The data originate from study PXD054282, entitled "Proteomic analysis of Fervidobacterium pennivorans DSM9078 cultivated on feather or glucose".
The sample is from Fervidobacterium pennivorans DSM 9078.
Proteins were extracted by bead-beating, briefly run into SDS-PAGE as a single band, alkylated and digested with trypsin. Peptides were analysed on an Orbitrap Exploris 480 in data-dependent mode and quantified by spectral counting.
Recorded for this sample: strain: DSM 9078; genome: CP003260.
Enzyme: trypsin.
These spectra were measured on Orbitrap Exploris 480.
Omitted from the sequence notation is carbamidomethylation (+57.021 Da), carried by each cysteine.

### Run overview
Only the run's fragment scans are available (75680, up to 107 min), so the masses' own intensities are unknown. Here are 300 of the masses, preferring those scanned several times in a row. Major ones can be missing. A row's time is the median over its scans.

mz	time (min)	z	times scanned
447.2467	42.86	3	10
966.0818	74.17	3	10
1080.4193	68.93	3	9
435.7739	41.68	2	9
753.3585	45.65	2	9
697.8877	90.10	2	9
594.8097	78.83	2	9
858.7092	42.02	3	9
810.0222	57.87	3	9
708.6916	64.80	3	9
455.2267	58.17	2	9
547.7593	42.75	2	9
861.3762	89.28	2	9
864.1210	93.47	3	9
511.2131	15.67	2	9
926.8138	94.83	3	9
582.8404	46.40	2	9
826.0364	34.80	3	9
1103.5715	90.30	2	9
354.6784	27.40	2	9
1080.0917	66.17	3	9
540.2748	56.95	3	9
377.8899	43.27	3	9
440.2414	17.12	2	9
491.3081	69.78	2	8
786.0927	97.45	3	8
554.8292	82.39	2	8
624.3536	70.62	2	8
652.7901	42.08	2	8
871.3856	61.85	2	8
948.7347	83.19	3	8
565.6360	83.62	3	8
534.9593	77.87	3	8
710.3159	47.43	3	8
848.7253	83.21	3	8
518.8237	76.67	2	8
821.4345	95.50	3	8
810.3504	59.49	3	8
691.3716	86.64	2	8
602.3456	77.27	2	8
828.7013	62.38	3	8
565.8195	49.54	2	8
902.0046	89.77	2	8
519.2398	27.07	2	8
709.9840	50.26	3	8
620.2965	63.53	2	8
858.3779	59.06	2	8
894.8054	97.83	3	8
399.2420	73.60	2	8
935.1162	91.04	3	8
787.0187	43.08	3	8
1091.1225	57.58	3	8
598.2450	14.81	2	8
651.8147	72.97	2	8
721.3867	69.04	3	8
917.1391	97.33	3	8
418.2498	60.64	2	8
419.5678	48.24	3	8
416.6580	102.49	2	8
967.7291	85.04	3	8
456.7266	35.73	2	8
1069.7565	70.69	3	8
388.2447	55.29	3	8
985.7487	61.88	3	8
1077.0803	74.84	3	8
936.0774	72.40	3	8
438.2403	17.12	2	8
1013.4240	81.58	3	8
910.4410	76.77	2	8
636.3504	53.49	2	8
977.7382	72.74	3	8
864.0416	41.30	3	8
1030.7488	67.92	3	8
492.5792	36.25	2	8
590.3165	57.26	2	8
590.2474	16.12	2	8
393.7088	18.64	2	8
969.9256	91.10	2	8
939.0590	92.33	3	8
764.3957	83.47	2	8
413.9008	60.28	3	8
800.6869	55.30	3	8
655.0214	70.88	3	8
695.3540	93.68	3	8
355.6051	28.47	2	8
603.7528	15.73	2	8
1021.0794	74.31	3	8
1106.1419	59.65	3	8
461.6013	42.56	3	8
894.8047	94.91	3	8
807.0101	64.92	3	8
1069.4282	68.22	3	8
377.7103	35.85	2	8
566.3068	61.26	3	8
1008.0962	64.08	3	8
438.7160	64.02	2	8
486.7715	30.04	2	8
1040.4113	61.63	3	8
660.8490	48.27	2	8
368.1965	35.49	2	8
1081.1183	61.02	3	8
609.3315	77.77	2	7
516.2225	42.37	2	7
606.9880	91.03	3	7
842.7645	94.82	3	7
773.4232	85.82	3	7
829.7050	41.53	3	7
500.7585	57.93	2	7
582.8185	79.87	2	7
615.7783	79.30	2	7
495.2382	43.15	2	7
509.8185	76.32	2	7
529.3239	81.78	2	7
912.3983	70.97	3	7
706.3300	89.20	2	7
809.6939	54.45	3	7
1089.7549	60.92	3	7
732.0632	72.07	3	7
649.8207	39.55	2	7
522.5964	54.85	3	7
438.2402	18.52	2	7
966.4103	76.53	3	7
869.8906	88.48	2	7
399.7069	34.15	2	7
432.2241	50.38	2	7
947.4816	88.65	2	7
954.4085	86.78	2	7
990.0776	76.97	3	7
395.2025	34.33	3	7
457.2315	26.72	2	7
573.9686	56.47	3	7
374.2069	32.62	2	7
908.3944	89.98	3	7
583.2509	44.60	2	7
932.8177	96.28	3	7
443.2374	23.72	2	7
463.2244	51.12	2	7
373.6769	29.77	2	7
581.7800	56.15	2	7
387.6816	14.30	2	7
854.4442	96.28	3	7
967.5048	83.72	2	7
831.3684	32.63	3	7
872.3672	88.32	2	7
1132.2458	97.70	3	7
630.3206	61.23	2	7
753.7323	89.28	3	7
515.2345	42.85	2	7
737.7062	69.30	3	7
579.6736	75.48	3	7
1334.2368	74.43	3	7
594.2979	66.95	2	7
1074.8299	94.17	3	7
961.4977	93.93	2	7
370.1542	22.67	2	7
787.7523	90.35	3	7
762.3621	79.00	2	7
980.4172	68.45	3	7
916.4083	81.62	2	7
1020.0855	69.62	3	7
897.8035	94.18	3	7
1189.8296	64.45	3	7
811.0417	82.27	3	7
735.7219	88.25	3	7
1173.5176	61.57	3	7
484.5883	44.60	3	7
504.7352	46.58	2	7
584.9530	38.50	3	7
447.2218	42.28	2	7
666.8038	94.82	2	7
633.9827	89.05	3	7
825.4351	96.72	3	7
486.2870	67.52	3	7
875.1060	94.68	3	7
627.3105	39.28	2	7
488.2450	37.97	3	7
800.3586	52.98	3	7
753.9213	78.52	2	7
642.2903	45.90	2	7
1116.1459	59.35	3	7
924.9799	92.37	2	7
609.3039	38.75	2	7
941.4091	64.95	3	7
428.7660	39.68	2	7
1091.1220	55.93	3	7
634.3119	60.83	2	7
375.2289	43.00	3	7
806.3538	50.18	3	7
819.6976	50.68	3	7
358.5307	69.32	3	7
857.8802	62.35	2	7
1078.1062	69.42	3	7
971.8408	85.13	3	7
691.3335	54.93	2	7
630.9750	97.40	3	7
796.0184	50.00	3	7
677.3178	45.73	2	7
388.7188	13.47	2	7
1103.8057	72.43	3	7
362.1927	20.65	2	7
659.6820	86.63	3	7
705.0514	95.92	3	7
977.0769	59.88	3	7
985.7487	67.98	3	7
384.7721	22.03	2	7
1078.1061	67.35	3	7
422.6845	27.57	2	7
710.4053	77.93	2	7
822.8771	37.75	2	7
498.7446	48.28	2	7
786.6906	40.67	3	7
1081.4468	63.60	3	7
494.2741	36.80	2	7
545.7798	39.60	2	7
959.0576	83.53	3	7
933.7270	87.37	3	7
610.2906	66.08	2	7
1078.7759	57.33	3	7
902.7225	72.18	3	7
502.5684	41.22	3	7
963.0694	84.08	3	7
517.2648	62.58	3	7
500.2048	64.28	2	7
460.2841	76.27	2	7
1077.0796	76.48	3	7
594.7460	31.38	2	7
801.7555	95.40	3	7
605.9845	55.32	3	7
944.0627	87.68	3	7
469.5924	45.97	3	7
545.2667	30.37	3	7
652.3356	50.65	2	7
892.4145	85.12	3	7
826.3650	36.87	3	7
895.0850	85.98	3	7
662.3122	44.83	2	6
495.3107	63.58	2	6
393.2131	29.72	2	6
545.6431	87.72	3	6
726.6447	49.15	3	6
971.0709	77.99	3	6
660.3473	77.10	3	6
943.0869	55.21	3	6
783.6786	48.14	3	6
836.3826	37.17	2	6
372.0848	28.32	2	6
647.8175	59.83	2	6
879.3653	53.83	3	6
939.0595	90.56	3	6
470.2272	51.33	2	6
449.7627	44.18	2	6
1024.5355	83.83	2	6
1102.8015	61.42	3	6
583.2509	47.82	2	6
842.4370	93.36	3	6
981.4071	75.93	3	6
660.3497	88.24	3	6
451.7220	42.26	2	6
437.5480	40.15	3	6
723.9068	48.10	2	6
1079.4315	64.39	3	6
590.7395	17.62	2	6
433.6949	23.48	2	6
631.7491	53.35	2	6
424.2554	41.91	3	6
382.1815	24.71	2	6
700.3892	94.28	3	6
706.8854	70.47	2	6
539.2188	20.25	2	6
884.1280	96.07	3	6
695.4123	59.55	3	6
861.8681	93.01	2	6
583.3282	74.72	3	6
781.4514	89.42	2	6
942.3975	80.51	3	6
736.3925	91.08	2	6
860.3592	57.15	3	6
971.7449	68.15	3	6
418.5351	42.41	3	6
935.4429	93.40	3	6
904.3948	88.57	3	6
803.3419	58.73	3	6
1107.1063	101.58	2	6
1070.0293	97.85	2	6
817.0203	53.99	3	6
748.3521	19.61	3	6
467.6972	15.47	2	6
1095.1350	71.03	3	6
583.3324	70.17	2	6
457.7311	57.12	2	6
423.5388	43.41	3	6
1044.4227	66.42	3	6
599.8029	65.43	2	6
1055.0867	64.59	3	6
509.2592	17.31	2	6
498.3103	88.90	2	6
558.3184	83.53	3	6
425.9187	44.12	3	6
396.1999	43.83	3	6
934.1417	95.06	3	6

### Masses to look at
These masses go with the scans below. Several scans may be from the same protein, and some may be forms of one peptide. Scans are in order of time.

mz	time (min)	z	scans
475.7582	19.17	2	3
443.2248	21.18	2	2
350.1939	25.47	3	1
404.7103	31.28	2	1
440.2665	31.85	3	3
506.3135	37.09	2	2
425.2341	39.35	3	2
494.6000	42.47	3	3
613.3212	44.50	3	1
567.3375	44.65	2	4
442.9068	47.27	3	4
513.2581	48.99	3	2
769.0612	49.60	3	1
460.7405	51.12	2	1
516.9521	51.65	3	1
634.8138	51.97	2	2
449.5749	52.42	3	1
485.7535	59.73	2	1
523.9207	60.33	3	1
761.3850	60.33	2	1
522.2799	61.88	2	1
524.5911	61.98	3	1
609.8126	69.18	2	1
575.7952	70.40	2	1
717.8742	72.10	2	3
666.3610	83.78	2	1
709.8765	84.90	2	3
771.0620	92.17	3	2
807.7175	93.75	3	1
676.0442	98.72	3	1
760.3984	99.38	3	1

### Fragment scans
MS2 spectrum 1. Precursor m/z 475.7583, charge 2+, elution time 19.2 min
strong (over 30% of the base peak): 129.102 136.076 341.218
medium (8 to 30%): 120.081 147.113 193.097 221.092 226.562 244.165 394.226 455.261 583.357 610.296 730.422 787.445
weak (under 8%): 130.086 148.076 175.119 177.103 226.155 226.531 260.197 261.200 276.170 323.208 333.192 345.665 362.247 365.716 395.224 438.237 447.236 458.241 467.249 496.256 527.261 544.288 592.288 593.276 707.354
Sequence: YGFKNPPK
Posterior probability: 0.99
Also possible: n/a
Protein: Carbohydrate ABC transporter substrate-binding protein, CUT1 family (Ferpe_0504, H9UAU9)
Annotated peaks: 120.081 is imm(F), 129.102 is y1-H2O+, 130.086 is y1-NH3+, 136.076 is imm(Y), 147.113 is y1+, 193.097 is a2+, 221.092 is b2+, 226.155 is y2-H2O+, 244.165 is y2+, 276.170 is internal FK, 323.208 is y3-H2O+, 333.192 is internal GFK, 341.218 is y3+, 345.665 is b6-NH3++, 365.716 is y6++, 394.226 is y7++, 438.237 is y4-NH3+, 447.236 is internal GFKN, 455.261 is y4+, 467.249 is parent-NH3++, 496.256 is b4+, 583.357 is y5+, 592.288 is b5-H2O+, 593.276 is b5-NH3+, 610.296 is b5+, 707.354 is b6+, 730.422 is y6+, 787.445 is y7+

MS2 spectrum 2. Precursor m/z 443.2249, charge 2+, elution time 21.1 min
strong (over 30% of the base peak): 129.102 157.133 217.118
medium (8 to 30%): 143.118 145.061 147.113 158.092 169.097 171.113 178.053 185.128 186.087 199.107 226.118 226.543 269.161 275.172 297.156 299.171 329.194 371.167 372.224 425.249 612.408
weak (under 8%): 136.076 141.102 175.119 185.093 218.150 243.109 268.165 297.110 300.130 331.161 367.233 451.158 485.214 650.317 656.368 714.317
Sequence: AINAGQNPT
Posterior probability: 0.95
Also possible: n/a
Protein: Carbohydrate ABC transporter substrate-binding protein, CUT1 family (Ferpe_0504, H9UAU9)
Annotated peaks: 157.133 is a2+, 185.128 is b2+, 199.107 is y2-H2O+, 217.118 is y2+, 243.109 is internal NAG, 299.171 is b3+, 300.130 is internal GQN, 331.161 is y3+, 371.167 is internal NAGQ

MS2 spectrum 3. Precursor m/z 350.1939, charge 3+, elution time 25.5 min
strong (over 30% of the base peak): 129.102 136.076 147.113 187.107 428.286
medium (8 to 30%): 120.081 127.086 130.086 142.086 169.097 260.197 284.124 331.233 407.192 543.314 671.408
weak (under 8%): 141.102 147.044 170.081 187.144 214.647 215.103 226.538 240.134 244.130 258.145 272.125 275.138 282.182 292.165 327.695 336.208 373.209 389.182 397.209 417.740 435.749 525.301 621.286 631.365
Sequence: DVYKDPALK
Posterior probability: 0.99
Also possible: n/a
Protein: Carbohydrate ABC transporter substrate-binding protein, CUT1 family (Ferpe_0504, H9UAU9)
Annotated peaks: 129.102 is y1-H2O+, 130.086 is y1-NH3+, 136.076 is imm(Y), 141.102 is internal PA-CO, 147.113 is y1+, 169.097 is internal PA, 187.107 is a2+, 214.647 is y4++, 215.103 is b2+, 244.130 is internal KD, 260.197 is y2+, 282.182 is internal PAL, 284.124 is internal DPA, 292.165 is internal YK, 327.695 is y6-NH3++, 331.233 is y3+, 336.208 is y6++, 397.209 is internal DPAL, 407.192 is internal YKD, 417.740 is y7++, 428.286 is y4+, 525.301 is y5-H2O+, 543.314 is y5+, 621.286 is b5+, 671.408 is y6+

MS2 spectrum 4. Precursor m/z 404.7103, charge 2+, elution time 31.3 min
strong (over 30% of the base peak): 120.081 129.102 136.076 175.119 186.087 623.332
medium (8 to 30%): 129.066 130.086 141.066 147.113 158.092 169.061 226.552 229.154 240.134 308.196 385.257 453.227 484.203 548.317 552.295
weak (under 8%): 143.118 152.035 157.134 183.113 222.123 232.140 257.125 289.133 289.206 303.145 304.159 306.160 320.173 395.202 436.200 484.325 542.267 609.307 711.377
Sequence: GQAVFMR
Posterior probability: 0.99
Also possible: n/a
Protein: Carbohydrate ABC transporter substrate-binding protein, CUT1 family (Ferpe_0504, H9UAU9)
Annotated peaks: 120.081 is imm(F), 158.092 is a2+, 169.061 is b2-NH3+, 175.119 is y1+, 186.087 is b2+, 257.125 is b3+, 289.133 is y2-NH3+, 306.160 is y2+, 436.200 is y3-NH3+, 453.227 is y3+, 552.295 is y4+, 623.332 is y5+

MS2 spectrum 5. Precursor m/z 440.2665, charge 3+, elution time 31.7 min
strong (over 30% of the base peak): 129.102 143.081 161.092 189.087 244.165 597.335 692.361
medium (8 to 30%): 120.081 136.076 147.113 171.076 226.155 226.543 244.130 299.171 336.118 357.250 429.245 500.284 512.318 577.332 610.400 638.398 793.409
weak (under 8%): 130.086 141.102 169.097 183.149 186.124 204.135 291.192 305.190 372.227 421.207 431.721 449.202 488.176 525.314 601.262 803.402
Sequence: GKVGVAPLPAGPAGK
Posterior probability: 0.99
Also possible: n/a
Protein: Carbohydrate ABC transporter substrate-binding protein, CUT1 family (Ferpe_0504, H9UAU9)
Annotated peaks: 129.102 is y1-H2O+, 130.086 is y1-NH3+, 147.113 is y1+, 169.097 is b2-NH3+, 186.124 is b2+, 204.135 is y2+, 299.171 is y7++, 305.190 is b7++, 372.227 is y4+, 429.245 is y5+, 500.284 is y6+, 512.318 is b6+, 597.335 is y7+

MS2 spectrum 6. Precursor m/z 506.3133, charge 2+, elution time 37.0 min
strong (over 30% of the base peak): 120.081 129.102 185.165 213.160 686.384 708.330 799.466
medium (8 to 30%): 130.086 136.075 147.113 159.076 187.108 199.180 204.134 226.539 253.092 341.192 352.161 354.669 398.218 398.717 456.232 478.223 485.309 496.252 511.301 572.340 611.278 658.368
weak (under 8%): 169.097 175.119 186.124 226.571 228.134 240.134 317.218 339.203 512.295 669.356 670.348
Sequence: VIINSPAAVK
Posterior probability: 0.99
Also possible: n/a
Protein: Carbohydrate ABC transporter substrate-binding protein, CUT1 family (Ferpe_0504, H9UAU9)
Annotated peaks: 129.102 is y1-H2O+, 130.086 is y1-NH3+, 147.113 is y1+, 169.097 is internal PA, 185.165 is a2+, 213.160 is b2+, 228.134 is internal IN, 240.134 is internal PAA, 317.218 is y3+, 339.203 is internal PAAV, 485.309 is y5+, 572.340 is y6+, 669.356 is y7-NH3+, 686.384 is y7+, 799.466 is y8+

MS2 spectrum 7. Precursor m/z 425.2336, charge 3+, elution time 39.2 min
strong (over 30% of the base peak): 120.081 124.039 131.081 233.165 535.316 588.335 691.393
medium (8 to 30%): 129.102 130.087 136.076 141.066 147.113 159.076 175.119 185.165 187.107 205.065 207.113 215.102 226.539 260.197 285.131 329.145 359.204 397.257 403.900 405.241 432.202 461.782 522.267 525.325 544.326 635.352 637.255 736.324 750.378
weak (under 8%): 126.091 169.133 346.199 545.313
Sequence: GM(+15.99)FINAVPRPR
Posterior probability: 0.99
Also possible: n/a
Protein: Carbohydrate ABC transporter substrate-binding protein, CUT1 family (Ferpe_0504, H9UAU9)
Annotated peaks: 120.081 is imm(F), 141.066 is b2-CH4SO+, 175.119 is y1+, 205.065 is b2+, 403.900 is parent-CH4SO+++, 405.241 is y7++, 461.782 is y8++, 525.325 is y4+, 535.316 is y9++

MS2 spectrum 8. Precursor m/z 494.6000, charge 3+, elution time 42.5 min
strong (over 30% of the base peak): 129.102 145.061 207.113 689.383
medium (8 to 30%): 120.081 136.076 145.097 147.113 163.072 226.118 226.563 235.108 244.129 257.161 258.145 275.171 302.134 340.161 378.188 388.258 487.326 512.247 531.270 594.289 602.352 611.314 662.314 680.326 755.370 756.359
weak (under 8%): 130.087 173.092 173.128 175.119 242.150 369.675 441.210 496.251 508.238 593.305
Sequence: TAKYSEISDVIQK
Posterior probability: 0.99
Also possible: n/a
Protein: Carbohydrate ABC transporter substrate-binding protein, CUT1 family (Ferpe_0504, H9UAU9)
Annotated peaks: 129.102 is y1-H2O+, 130.087 is y1-NH3+, 136.076 is imm(Y), 145.097 is a2+, 147.113 is y1+, 173.092 is b2+, 257.161 is y2-H2O+, 258.145 is y2-NH3+, 275.171 is y2+, 302.134 is internal SDV, 388.258 is y3+, 487.326 is y4+, 508.238 is internal KYSE, 602.352 is y5+, 662.314 is b6-H2O+, 680.326 is b6+, 689.383 is y6+

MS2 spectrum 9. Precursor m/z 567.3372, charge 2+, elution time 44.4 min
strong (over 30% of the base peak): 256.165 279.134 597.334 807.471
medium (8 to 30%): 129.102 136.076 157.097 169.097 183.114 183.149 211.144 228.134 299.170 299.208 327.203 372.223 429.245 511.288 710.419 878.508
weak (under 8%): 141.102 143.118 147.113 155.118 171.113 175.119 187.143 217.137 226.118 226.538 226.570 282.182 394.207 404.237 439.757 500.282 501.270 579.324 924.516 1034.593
Against scan 5, the neutral mass is about 185.12 Da lighter. The peaks in common include scan 5's y1+, y4+, y5+, y6+, y7+ and y7++. Shifted by that mass: scan 5's b6+ to 327.203 (b4+ here).
Sequence: VGVAPLPAGPAGK
Posterior probability: 0.99
Also possible: n/a
Protein: Carbohydrate ABC transporter substrate-binding protein, CUT1 family (Ferpe_0504, H9UAU9)
Annotated peaks: 129.102 is a2+, 141.102 is internal AP-CO, 143.118 is internal VA-CO, 147.113 is y1+, 157.097 is b2+, 169.097 is internal AP, 171.113 is internal VA, 183.149 is internal PL-CO, 211.144 is internal PL, 226.118 is internal PAG, 228.134 is internal GVA, 256.165 is b3+, 282.182 is internal APL, 299.170 is y7++, 299.208 is a4+, 327.203 is b4+, 372.223 is y4+, 394.207 is internal PAGPA, 404.237 is y9++, 429.245 is y5+, 439.757 is y10++, 500.282 is y6+, 597.334 is y7+, 710.419 is y8+, 807.471 is y9+, 878.508 is y10+, 1034.593 is y12+

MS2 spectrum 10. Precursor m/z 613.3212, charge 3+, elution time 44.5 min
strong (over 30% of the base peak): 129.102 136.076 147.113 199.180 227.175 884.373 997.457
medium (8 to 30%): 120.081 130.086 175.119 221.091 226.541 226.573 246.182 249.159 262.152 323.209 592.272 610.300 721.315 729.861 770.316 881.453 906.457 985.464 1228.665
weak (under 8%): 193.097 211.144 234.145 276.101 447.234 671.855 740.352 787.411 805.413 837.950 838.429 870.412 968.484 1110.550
Compared with scan 1, this peptide measures about 887.44 Da heavier. The peaks in common include scan 1's b2+, b5+ and y1+. Shifted by that mass, divided by the ion's charge: that scan's y3+ to 1228.665 (y10+ here), y7++ to 837.950 (y14++ here).
Sequence: YGFKNPPKTW(+15.99)DELVK
Posterior probability: 0.70
Also possible: n/a
Protein: Carbohydrate ABC transporter substrate-binding protein, CUT1 family (Ferpe_0504, H9UAU9), if the peptide is right
Annotated peaks: 120.081 is imm(F), 129.102 is y1-H2O+, 130.086 is y1-NH3+, 136.076 is imm(Y), 147.113 is y1+, 193.097 is a2+, 221.091 is b2+, 246.182 is y2+, 323.209 is internal PPK, 447.234 is internal GFKN, 610.300 is b5+, 671.855 is y11++, 740.352 is b12++, 805.413 is y6+, 837.950 is y14++, 906.457 is y7+, 1228.665 is y10+

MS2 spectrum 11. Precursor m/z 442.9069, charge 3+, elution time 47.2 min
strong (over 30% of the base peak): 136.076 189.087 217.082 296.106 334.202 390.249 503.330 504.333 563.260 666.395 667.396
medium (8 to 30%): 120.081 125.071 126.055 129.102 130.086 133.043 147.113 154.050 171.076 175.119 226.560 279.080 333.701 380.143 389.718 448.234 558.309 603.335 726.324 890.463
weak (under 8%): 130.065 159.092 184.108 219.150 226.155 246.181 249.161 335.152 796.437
Sequence: NPPKTWDELVK
Posterior probability: 0.90
Also possible: n/a
Protein: Carbohydrate ABC transporter substrate-binding protein, CUT1 family (Ferpe_0504, H9UAU9)
Annotated peaks: 129.102 is y1-H2O+, 130.086 is y1-NH3+, 147.113 is y1+, 159.092 is imm(W), 184.108 is a2+, 246.181 is y2+, 558.309 is y9++, 603.335 is y5+, 890.463 is y7+

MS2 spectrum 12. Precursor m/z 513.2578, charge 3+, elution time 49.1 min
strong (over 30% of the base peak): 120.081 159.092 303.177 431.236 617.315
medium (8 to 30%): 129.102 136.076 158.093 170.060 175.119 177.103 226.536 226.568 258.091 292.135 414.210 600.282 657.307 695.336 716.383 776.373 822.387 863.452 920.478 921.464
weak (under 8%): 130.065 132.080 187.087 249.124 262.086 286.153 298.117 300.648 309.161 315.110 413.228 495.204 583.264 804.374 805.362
Sequence: EKNM(+15.99)VGFVWQGAR
Posterior probability: 0.99
Also possible: n/a
Protein: Carbohydrate ABC transporter substrate-binding protein, CUT1 family (Ferpe_0504, H9UAU9)
Annotated peaks: 120.081 is imm(F), 158.093 is y1-NH3+, 159.092 is imm(W), 175.119 is y1+, 262.086 is internal NM(+15.99), 286.153 is y3-NH3+, 303.177 is y3+, 309.161 is y5++, 413.228 is y4-H2O+, 414.210 is y4-NH3+, 431.236 is y4+, 600.282 is b5-H2O+, 617.315 is y5+, 657.307 is b6-H2O+, 716.383 is y6+, 804.374 is b7-H2O+, 805.362 is b7-NH3+, 822.387 is b7+, 863.452 is y7+, 920.478 is y8+

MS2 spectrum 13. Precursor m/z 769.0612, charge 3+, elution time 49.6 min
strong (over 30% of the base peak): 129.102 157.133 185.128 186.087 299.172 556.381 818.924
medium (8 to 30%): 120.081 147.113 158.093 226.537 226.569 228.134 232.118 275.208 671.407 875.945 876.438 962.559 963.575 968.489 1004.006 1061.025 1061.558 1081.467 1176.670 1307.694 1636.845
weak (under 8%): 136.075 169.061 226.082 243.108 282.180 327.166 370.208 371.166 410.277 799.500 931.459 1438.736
Against scan 2, this peptide measures about 1419.73 Da heavier. Shared peaks include scan 2's b2+ and b3+. Moved by the same mass: scan 2's y2+ to 1636.845 (y14+ here).
Sequence: AINAGQNPTMMDVYKDPALKK
Posterior probability: 0.99
Also possible: n/a
Protein: Carbohydrate ABC transporter substrate-binding protein, CUT1 family (Ferpe_0504, H9UAU9)
Annotated peaks: 129.102 is y1-H2O+, 136.075 is imm(Y), 147.113 is y1+, 157.133 is a2+, 158.093 is internal NA-CO, 185.128 is b2+, 186.087 is internal NA, 228.134 is internal IN, 243.108 is internal QN, 275.208 is y2+, 282.180 is internal PAL, 299.172 is b3+, 370.208 is b4+, 371.166 is internal NAGQ, 410.277 is internal PALK, 556.381 is y5+, 671.407 is y6+, 799.500 is y7+, 818.924 is y14++, 875.945 is y15++, 931.459 is y16-NH3++, 962.559 is y8+, 968.489 is y17++, 1004.006 is y18++, 1061.025 is y19++, 1176.670 is y10+, 1307.694 is y11+, 1438.736 is y12+, 1636.845 is y14+

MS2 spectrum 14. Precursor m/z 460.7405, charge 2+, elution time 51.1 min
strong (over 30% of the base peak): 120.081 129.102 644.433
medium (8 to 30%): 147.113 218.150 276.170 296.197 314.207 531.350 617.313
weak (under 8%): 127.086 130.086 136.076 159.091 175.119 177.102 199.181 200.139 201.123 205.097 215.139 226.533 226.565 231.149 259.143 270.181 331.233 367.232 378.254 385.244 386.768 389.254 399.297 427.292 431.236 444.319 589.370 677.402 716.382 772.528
Relative to scan 12, the neutral mass is about 617.29 Da lighter. The peaks in common include that scan's y1+, y4+, y5+ and y6+. Shifted by that mass: scan 12's b7+ to 205.097 (b2+ here).
Sequence: GFVWQGAR
Posterior probability: 0.65
Also possible: n/a
Protein: Carbohydrate ABC transporter substrate-binding protein, CUT1 family (Ferpe_0504, H9UAU9), if the peptide is right
Annotated peaks: 120.081 is imm(F), 159.091 is imm(W), 175.119 is y1+, 177.102 is a2+, 205.097 is b2+, 276.170 is a3+, 431.236 is y4+, 617.313 is y5+, 716.382 is y6+

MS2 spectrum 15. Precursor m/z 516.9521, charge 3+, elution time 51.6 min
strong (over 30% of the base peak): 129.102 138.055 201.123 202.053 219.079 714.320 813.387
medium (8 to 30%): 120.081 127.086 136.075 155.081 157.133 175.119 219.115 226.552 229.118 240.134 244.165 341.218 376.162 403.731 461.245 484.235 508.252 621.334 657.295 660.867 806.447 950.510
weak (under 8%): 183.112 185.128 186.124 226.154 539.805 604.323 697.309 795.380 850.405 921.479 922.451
Sequence: DLLEKYGFKNPPK
Posterior probability: 0.99
Also possible: n/a
Protein: Carbohydrate ABC transporter substrate-binding protein, CUT1 family (Ferpe_0504, H9UAU9)
Annotated peaks: 120.081 is imm(F), 129.102 is y1-H2O+, 136.075 is imm(Y), 201.123 is a2+, 226.154 is y2-H2O+, 229.118 is b2+, 244.165 is y2+, 341.218 is y3+, 539.805 is y9++, 604.323 is y10++, 660.867 is y11++, 950.510 is y8+

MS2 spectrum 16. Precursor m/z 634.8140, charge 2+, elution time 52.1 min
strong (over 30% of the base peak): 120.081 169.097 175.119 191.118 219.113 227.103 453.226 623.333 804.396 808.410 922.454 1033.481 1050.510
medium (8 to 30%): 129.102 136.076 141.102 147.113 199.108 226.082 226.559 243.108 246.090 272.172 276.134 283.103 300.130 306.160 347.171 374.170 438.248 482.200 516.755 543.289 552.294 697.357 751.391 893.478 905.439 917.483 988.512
Compared with scan 4, this peptide measures about 460.21 Da heavier. Recurring here: scan 4's y1+, y2+, y3+, y4+ and y5+.
Sequence: AFQNGQAVFMR
Posterior probability: 0.99
Also possible: n/a
Protein: Carbohydrate ABC transporter substrate-binding protein, CUT1 family (Ferpe_0504, H9UAU9)
Annotated peaks: 120.081 is imm(F), 175.119 is y1+, 191.118 is a2+, 219.113 is b2+, 243.108 is internal QN, 276.134 is internal FQ, 300.130 is internal QNG, 306.160 is y2+, 347.171 is b3+, 453.226 is y3+, 552.294 is y4+, 623.333 is y5+, 751.391 is y6+, 808.410 is y7+, 905.439 is y8-NH3+, 922.454 is y8+, 1033.481 is y9-NH3+, 1050.510 is y9+

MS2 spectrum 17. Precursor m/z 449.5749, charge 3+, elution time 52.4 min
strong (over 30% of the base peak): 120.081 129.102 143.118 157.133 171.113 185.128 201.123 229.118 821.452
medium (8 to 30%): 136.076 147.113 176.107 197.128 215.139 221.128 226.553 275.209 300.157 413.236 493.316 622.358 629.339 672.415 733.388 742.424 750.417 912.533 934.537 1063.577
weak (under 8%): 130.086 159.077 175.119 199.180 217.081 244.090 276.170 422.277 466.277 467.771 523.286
Sequence: FTDAGLLYYRK
Posterior probability: 0.95
Also possible: n/a
Protein: Carbohydrate ABC transporter substrate-binding protein, CUT1 family (Ferpe_0504, H9UAU9)
Annotated peaks: 120.081 is imm(F), 129.102 is y1-H2O+, 130.086 is y1-NH3+, 136.076 is imm(Y), 147.113 is y1+, 221.128 is a2+, 244.090 is internal DAG, 466.277 is y3+, 629.339 is y4+, 742.424 is y5+, 912.533 is y7+

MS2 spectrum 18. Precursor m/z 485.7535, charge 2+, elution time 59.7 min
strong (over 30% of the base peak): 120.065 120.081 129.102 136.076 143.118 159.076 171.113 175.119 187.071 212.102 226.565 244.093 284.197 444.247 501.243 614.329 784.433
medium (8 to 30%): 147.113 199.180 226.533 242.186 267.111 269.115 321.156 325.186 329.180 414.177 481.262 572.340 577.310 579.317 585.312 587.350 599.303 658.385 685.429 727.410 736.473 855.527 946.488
Sequence: DAGLLYYR
Posterior probability: 0.99
Also possible: n/a
Protein: Carbohydrate ABC transporter substrate-binding protein, CUT1 family (Ferpe_0504, H9UAU9)
Annotated peaks: 136.076 is imm(Y), 159.076 is a2+, 175.119 is y1+, 187.071 is b2+, 244.093 is b3+, 284.197 is internal GLL, 321.156 is y2-NH3+, 501.243 is y3+, 614.329 is y4+, 727.410 is y5+, 784.433 is y6+

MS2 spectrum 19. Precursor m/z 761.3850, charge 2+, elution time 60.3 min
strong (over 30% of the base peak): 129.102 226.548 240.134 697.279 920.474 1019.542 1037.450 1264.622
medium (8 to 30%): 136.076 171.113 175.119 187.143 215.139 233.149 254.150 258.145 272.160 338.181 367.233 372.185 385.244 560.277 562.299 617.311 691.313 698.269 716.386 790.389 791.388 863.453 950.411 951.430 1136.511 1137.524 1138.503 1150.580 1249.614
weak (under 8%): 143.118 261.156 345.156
Relative to scan 12, the neutral mass is about 16.00 Da lighter. The peaks in common include scan 12's y1+, y5+, y6+, y7+ and y8+.
Sequence: EKNMVGFVWQGAR
Posterior probability: 0.99
Also possible: n/a
Protein: Carbohydrate ABC transporter substrate-binding protein, CUT1 family (Ferpe_0504, H9UAU9)
Annotated peaks: 175.119 is y1+, 240.134 is b2-H2O+, 258.145 is b2+, 345.156 is internal NMV, 372.185 is b3+, 617.311 is y5+, 716.386 is y6+, 863.453 is y7+, 920.474 is y8+, 1019.542 is y9+, 1150.580 is y10+, 1264.622 is y11+

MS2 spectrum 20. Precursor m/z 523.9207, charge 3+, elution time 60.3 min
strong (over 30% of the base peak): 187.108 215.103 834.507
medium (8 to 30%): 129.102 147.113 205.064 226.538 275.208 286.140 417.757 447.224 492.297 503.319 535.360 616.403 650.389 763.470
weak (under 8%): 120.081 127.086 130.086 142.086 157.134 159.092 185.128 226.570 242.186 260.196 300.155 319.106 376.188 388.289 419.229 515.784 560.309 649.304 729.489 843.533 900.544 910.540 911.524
Sequence: FDEKMVDVASHYK as its M+1 isotope
Posterior probability: 0.15
Also possible: EKNM(+15.99)VGFVW(+31.99)QGAR, 0.10
Another sequence also explains some of the peaks.
Annotated peaks for the leading candidate: 120.081 is imm(F), 129.102 is y1-H2O+, 130.086 is y1-NH3+, 147.113 is y1+

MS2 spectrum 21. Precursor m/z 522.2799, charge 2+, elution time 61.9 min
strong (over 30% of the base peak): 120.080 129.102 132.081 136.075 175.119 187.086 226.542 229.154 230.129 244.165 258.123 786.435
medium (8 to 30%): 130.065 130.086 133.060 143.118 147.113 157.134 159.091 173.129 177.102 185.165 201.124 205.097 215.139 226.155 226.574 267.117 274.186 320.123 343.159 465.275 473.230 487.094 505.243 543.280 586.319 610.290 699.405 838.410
Sequence: AWSLLNDPK
Posterior probability: 0.99
Also possible: n/a
Protein: Carbohydrate ABC transporter substrate-binding protein, CUT1 family (Ferpe_0504, H9UAU9)
Annotated peaks: 129.102 is y1-H2O+, 130.086 is y1-NH3+, 147.113 is y1+, 159.091 is imm(W), 226.155 is y2-H2O+, 230.129 is a2+, 244.165 is y2+, 258.123 is b2+, 343.159 is internal LND, 473.230 is y4+, 586.319 is y5+, 699.405 is y6+, 786.435 is y7+

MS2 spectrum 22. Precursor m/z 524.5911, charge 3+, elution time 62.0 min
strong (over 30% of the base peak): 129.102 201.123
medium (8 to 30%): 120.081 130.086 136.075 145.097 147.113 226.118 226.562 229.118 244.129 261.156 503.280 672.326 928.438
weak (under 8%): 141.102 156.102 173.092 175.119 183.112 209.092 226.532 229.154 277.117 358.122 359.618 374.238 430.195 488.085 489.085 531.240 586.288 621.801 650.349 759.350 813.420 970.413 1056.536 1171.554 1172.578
Sequence: DLTADKDYFELNK
Posterior probability: 0.99
Also possible: n/a
Protein: Carbohydrate ABC transporter substrate-binding protein, CUT1 family (Ferpe_0504, H9UAU9)
Annotated peaks: 120.081 is imm(F), 129.102 is y1-H2O+, 130.086 is y1-NH3+, 136.075 is imm(Y), 145.097 is internal TA-CO, 147.113 is y1+, 173.092 is internal TA, 201.123 is a2+, 229.118 is b2+, 244.129 is y2-NH3+, 261.156 is y2+, 277.117 is internal FE, 374.238 is y3+, 430.195 is internal ADKD, 503.280 is y4+, 586.288 is y9++, 621.801 is y10++, 650.349 is y5+, 672.326 is y11++, 759.350 is b7+, 813.420 is y6+, 928.438 is y7+, 1056.536 is y8+, 1171.554 is y9+

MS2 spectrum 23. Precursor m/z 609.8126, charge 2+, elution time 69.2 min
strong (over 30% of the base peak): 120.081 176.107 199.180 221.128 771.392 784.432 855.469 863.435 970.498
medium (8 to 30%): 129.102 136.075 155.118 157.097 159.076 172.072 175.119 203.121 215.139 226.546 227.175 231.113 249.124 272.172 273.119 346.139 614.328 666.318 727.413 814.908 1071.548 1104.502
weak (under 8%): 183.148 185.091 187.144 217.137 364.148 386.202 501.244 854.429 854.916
Relative to scan 17, this peptide measures about 128.09 Da lighter. Moved by the same mass: that scan's y4+ to 501.244 (y3+ here), y5+ to 614.328 (y4+ here), y7+ to 784.432 (y6+ here).
Sequence: FTDAGLLYYR
Posterior probability: 0.99
Also possible: n/a
Protein: Carbohydrate ABC transporter substrate-binding protein, CUT1 family (Ferpe_0504, H9UAU9)
Annotated peaks: 120.081 is imm(F), 136.075 is imm(Y), 175.119 is y1+, 199.180 is internal LL-CO, 221.128 is a2+, 227.175 is internal LL, 231.113 is b2-H2O+, 249.124 is b2+, 346.139 is b3-H2O+, 364.148 is b3+, 501.244 is y3+, 614.328 is y4+, 727.413 is y5+, 784.432 is y6+, 855.469 is y7+, 863.435 is b8-H2O+, 970.498 is y8+, 1071.548 is y9+

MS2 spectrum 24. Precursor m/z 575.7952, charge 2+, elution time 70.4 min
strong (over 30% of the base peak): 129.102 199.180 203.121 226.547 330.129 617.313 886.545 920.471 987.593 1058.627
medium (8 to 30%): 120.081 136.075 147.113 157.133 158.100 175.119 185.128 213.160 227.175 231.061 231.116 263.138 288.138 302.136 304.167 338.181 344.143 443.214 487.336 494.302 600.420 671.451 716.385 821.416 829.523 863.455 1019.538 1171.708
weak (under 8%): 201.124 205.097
Against scan 19, the neutral mass is about 371.18 Da lighter. Recurring here: that scan's y1+, y5+, y6+, y7+, y8+ and y9+.
Sequence: MVGFVWQGAR
Posterior probability: 0.99
Also possible: n/a
Protein: Carbohydrate ABC transporter substrate-binding protein, CUT1 family (Ferpe_0504, H9UAU9)
Annotated peaks: 120.081 is imm(F), 175.119 is y1+, 203.121 is a2+, 231.116 is b2+, 288.138 is b3+, 304.167 is internal VGF, 617.313 is y5+, 716.385 is y6+, 863.455 is y7+, 920.471 is y8+, 1019.538 is y9+

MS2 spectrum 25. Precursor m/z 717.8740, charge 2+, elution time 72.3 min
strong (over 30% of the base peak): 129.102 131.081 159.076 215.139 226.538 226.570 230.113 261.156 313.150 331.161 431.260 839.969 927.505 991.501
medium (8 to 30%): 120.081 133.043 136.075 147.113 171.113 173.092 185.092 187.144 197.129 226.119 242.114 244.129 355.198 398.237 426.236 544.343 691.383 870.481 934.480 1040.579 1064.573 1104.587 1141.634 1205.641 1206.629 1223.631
Sequence: SAATLGGWM(+15.99)LGINK
Posterior probability: 0.99
Also possible: n/a
Protein: Carbohydrate ABC transporter substrate-binding protein, CUT1 family (Ferpe_0504, H9UAU9)
Annotated peaks: 129.102 is y1-H2O+, 131.081 is a2+, 147.113 is y1+, 159.076 is b2+, 171.113 is internal LG, 173.092 is internal AT, 187.144 is internal TL-CO, 197.129 is internal TL-H2O, 215.139 is internal TL, 230.113 is b3+, 244.129 is y2-NH3+, 261.156 is y2+, 313.150 is b4-H2O+, 331.161 is b4+, 398.237 is internal LGIN, 426.236 is b5-H2O+, 431.260 is y4+, 544.343 is y5+, 691.383 is y6+, 870.481 is y8-CH4SO+, 927.505 is y9-CH4SO+, 934.480 is y8+, 991.501 is y9+, 1104.587 is y10+, 1141.634 is y11-CH4SO+, 1205.641 is y11+

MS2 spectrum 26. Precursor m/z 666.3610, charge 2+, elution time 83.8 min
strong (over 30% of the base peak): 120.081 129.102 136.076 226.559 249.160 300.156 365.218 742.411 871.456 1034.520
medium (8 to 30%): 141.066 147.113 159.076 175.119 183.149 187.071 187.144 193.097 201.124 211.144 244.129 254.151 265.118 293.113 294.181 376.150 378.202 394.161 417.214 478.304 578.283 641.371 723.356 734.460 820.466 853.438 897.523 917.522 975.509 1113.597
Sequence: AATLGGWMLGINK
Posterior probability: 0.55
Also possible: n/a
Protein: Carbohydrate ABC transporter substrate-binding protein, CUT1 family (Ferpe_0504, H9UAU9), if the peptide is right
Annotated peaks: 129.102 is y1-H2O+, 147.113 is y1+, 244.129 is b3+, 975.509 is y9+

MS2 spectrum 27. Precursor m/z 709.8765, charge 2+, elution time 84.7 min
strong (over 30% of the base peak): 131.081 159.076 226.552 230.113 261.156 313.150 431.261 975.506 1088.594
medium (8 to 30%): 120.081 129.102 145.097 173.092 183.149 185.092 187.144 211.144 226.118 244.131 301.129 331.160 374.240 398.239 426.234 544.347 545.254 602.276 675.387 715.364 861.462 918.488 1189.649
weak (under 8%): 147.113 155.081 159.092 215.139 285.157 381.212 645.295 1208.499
Compared with scan 25, the neutral mass is about 16.00 Da lighter. Recurring here: that scan's b2+, b3+, b4+, y1+, y2+, y4+ and y5+. Shifted by that mass: that scan's y6+ to 675.387, y8+ to 918.488, y9+ to 975.506, y10+ to 1088.594, y11+ to 1189.649.
Sequence: SAATLGGWMLGINK
Posterior probability: 0.99
Also possible: n/a
Protein: Carbohydrate ABC transporter substrate-binding protein, CUT1 family (Ferpe_0504, H9UAU9)
Annotated peaks: 129.102 is y1-H2O+, 131.081 is a2+, 145.097 is internal AT-CO, 147.113 is y1+, 155.081 is internal AT-H2O, 159.076 is b2+, 159.092 is imm(W), 173.092 is internal AT, 187.144 is internal TL-CO, 215.139 is internal TL, 230.113 is b3+, 244.131 is y2-NH3+, 261.156 is y2+, 285.157 is internal GIN, 301.129 is internal GGW, 313.150 is b4-H2O+, 331.160 is b4+, 374.240 is y3+, 398.239 is internal LGIN, 426.234 is b5-H2O+, 431.261 is y4+, 544.347 is y5+, 675.387 is y6+, 861.462 is y7+, 918.488 is y8+, 975.506 is y9+, 1088.594 is y10+, 1189.649 is y11+

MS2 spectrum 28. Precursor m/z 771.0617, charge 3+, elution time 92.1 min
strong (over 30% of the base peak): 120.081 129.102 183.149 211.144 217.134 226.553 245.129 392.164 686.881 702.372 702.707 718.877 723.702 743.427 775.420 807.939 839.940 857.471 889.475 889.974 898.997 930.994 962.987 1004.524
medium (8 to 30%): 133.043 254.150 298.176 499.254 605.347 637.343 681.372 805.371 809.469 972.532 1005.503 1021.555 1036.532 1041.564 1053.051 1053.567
Sequence: AAPFM(+15.99)VELYGM(+15.99)FINAVPRPR
Posterior probability: 0.90
Also possible: n/a
Protein: Carbohydrate ABC transporter substrate-binding protein, CUT1 family (Ferpe_0504, H9UAU9)
Annotated peaks: 120.081 is imm(F), 392.164 is internal PFM(+15.99), 605.347 is y11-CH4SO++, 637.343 is y11++, 686.881 is y12-CH4SO++, 718.877 is y12++, 723.702 is y18+++, 775.420 is y13++, 807.939 is y14-CH4SO++, 809.469 is y7+, 839.940 is y14++, 857.471 is y15-CH4SO++, 889.475 is y15++, 889.974 is y15++ isotope, 930.994 is y16-CH4SO++, 962.987 is y16++, 1004.524 is y17-CH4SO++, 1036.532 is y17++

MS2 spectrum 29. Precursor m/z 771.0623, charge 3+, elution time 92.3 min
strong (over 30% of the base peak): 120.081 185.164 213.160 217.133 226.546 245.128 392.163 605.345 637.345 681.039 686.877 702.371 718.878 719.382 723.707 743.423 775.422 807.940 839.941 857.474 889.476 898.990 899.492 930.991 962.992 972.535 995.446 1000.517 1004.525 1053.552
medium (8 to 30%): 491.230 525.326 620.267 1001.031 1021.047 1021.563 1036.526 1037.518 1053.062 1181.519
The same precursor as scan 28 and at about the same time. The peaks in common include scan 28's y11++, y12++, y13++, y14++, y15++, y16++, y17++ and y18+++.
Sequence: AAPFM(+15.99)VELYGM(+15.99)FINAVPRPR
Posterior probability: 0.90
Also possible: n/a
Protein: Carbohydrate ABC transporter substrate-binding protein, CUT1 family (Ferpe_0504, H9UAU9)
Annotated peaks: 120.081 is imm(F), 392.163 is internal PFM(+15.99), 491.230 is internal PFM(+15.99)V, 525.326 is y4+, 605.345 is y11-CH4SO++, 637.345 is y11++, 686.877 is y12-CH4SO++, 718.878 is y12++, 719.382 is y12++ isotope, 723.707 is y18+++, 743.423 is y13-CH4SO++, 775.422 is y13++, 807.940 is y14-CH4SO++, 839.941 is y14++, 857.474 is y15-CH4SO++, 889.476 is y15++, 930.991 is y16-CH4SO++, 962.992 is y16++, 1004.525 is y17-CH4SO++, 1036.526 is y17++

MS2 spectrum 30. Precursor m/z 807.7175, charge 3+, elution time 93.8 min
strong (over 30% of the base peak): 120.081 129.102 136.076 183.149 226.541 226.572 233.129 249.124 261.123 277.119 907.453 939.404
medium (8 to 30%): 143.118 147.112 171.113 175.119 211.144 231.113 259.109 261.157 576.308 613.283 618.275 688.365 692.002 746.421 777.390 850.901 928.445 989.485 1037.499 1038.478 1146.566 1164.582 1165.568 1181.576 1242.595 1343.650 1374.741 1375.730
Relative to scan 22, the neutral mass is about 849.38 Da heavier. Recurring here: scan 22's y1+, y2+ and y7+.
Sequence: EFAPYLEDLTADKDYFELNK
Posterior probability: 0.99
Also possible: n/a
Protein: Carbohydrate ABC transporter substrate-binding protein, CUT1 family (Ferpe_0504, H9UAU9)
Annotated peaks: 120.081 is imm(F), 129.102 is y1-H2O+, 136.076 is imm(Y), 147.112 is y1+, 233.129 is internal PY-CO, 249.124 is a2+, 259.109 is b2-H2O+, 261.123 is internal PY, 261.157 is y2+, 277.119 is b2+, 613.283 is y10-NH3++, 618.275 is internal PYLED, 692.002 is y17+++, 777.390 is y13-H2O++, 850.901 is y14++, 907.453 is y15++, 928.445 is y7+, 1037.499 is y17++, 1146.566 is y19++, 1242.595 is y10+, 1343.650 is y11+

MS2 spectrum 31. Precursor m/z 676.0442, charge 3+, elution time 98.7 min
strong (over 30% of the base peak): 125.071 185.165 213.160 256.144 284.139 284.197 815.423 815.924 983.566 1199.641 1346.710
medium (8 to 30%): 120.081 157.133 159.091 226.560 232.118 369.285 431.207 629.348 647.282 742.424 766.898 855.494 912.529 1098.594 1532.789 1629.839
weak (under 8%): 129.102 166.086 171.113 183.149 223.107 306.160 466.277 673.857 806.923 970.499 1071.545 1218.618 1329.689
Relative to scan 17, this peptide measures about 679.41 Da heavier. The peaks in common include that scan's y3+, y5+ and y7+.
Sequence: IVAIPWFTDAGLLYYRK
Posterior probability: 0.99
Also possible: n/a
Protein: Carbohydrate ABC transporter substrate-binding protein, CUT1 family (Ferpe_0504, H9UAU9)
Annotated peaks: 120.081 is imm(F), 129.102 is y1-H2O+, 159.091 is imm(W), 171.113 is internal VA, 185.165 is a2+, 213.160 is b2+, 256.144 is internal PW-CO, 284.139 is internal PW, 284.197 is b3+, 431.207 is internal PWF, 466.277 is y3+, 647.282 is internal PWFTD, 673.857 is y11++, 742.424 is y5+, 766.898 is y12++, 815.423 is y13++, 815.924 is y13++ isotope, 912.529 is y7+, 983.566 is y8+, 1098.594 is y9+, 1199.641 is y10+, 1329.689 is y11-NH3+, 1346.710 is y11+, 1532.789 is y12+, 1629.839 is y13+

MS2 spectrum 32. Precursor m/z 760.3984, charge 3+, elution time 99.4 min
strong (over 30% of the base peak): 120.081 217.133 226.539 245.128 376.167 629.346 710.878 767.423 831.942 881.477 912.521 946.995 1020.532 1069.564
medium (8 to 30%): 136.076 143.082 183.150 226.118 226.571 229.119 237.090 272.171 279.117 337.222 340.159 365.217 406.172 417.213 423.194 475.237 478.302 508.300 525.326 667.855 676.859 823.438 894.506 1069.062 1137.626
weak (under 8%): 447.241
Against scan 29, this peptide measures about 31.99 Da lighter. Shared peaks include that scan's y4+. Shifted by that mass, divided by the ion's charge: that scan's y16++ to 946.995, y17++ to 1020.532.
Sequence: AAPFMVELYGMFINAVPRPR
Posterior probability: 0.99
Also possible: n/a
Protein: Carbohydrate ABC transporter substrate-binding protein, CUT1 family (Ferpe_0504, H9UAU9)
Annotated peaks: 120.081 is imm(F), 136.076 is imm(Y), 143.082 is b2+, 217.133 is internal PF-CO, 229.119 is internal VE, 245.128 is internal PF, 272.171 is y2+, 279.117 is internal FM, 376.167 is internal PFM, 475.237 is internal PFMV, 508.300 is y4-NH3+, 525.326 is y4+, 629.346 is y11++, 710.878 is y12++, 767.423 is y13++, 823.438 is y14-NH3++, 831.942 is y14++, 881.477 is y15++, 946.995 is y16++, 1020.532 is y17++, 1069.062 is y18++, 1069.564 is y18++ isotope

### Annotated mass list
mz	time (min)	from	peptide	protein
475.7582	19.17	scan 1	YGFKNPPK	Carbohydrate ABC transporter substrate-binding protein, CUT1 family (H9UAU9)
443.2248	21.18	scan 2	AINAGQNPT	Carbohydrate ABC transporter substrate-binding protein, CUT1 family (H9UAU9)
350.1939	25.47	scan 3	DVYKDPALK	Carbohydrate ABC transporter substrate-binding protein, CUT1 family (H9UAU9)
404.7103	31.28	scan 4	GQAVFMR	Carbohydrate ABC transporter substrate-binding protein, CUT1 family (H9UAU9)
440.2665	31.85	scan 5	GKVGVAPLPAGPAGK	Carbohydrate ABC transporter substrate-binding protein, CUT1 family (H9UAU9)
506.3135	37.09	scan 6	VIINSPAAVK	Carbohydrate ABC transporter substrate-binding protein, CUT1 family (H9UAU9)
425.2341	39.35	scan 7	GM(+15.99)FINAVPRPR	Carbohydrate ABC transporter substrate-binding protein, CUT1 family (H9UAU9)
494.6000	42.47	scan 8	TAKYSEISDVIQK	Carbohydrate ABC transporter substrate-binding protein, CUT1 family (H9UAU9)
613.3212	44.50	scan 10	YGFKNPPKTW(+15.99)DELVK (uncertain)	Carbohydrate ABC transporter substrate-binding protein, CUT1 family (H9UAU9), if the peptide is right
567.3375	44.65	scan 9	VGVAPLPAGPAGK	Carbohydrate ABC transporter substrate-binding protein, CUT1 family (H9UAU9)
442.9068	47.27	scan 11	NPPKTWDELVK	Carbohydrate ABC transporter substrate-binding protein, CUT1 family (H9UAU9)
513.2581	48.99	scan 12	EKNM(+15.99)VGFVWQGAR	Carbohydrate ABC transporter substrate-binding protein, CUT1 family (H9UAU9)
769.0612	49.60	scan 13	AINAGQNPTMMDVYKDPALKK	Carbohydrate ABC transporter substrate-binding protein, CUT1 family (H9UAU9)
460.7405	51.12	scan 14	GFVWQGAR (uncertain)	Carbohydrate ABC transporter substrate-binding protein, CUT1 family (H9UAU9), if the peptide is right
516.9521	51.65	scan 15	DLLEKYGFKNPPK	Carbohydrate ABC transporter substrate-binding protein, CUT1 family (H9UAU9)
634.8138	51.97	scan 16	AFQNGQAVFMR	Carbohydrate ABC transporter substrate-binding protein, CUT1 family (H9UAU9)
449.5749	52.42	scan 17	FTDAGLLYYRK	Carbohydrate ABC transporter substrate-binding protein, CUT1 family (H9UAU9)
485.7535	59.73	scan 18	DAGLLYYR	Carbohydrate ABC transporter substrate-binding protein, CUT1 family (H9UAU9)
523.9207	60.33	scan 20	FDEKMVDVASHYK as its M+1 isotope (only a guess)	-
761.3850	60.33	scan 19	EKNMVGFVWQGAR	Carbohydrate ABC transporter substrate-binding protein, CUT1 family (H9UAU9)
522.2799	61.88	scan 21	AWSLLNDPK	Carbohydrate ABC transporter substrate-binding protein, CUT1 family (H9UAU9)
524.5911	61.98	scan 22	DLTADKDYFELNK	Carbohydrate ABC transporter substrate-binding protein, CUT1 family (H9UAU9)
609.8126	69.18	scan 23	FTDAGLLYYR	Carbohydrate ABC transporter substrate-binding protein, CUT1 family (H9UAU9)
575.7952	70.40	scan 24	MVGFVWQGAR	Carbohydrate ABC transporter substrate-binding protein, CUT1 family (H9UAU9)
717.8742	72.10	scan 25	SAATLGGWM(+15.99)LGINK	Carbohydrate ABC transporter substrate-binding protein, CUT1 family (H9UAU9)
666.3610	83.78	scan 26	AATLGGWMLGINK (uncertain)	Carbohydrate ABC transporter substrate-binding protein, CUT1 family (H9UAU9), if the peptide is right
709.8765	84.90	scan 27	SAATLGGWMLGINK	Carbohydrate ABC transporter substrate-binding protein, CUT1 family (H9UAU9)
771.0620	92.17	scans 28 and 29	AAPFM(+15.99)VELYGM(+15.99)FINAVPRPR	Carbohydrate ABC transporter substrate-binding protein, CUT1 family (H9UAU9)
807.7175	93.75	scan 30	EFAPYLEDLTADKDYFELNK	Carbohydrate ABC transporter substrate-binding protein, CUT1 family (H9UAU9)
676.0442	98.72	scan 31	IVAIPWFTDAGLLYYRK	Carbohydrate ABC transporter substrate-binding protein, CUT1 family (H9UAU9)
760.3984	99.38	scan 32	AAPFMVELYGMFINAVPRPR	Carbohydrate ABC transporter substrate-binding protein, CUT1 family (H9UAU9)

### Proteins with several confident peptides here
- Scans 1, 2, 3, 4, 5, 6, 7, 8, 9, 11, 12, 13, 15, 16, 17, 18, 19, 21, 22, 23, 24, 25, 27, 28, 29, 30, 31 and 32: 24 peptides of Carbohydrate ABC transporter substrate-binding protein, CUT1 family (Ferpe_0504, H9UAU9). These scans cover residues 94-113, 128-164, 173-185, 211-220, 250-260, 265-273, 279-307 and 334-387 of its 416 residues. Scans 10, 14 and 26 may belong here too.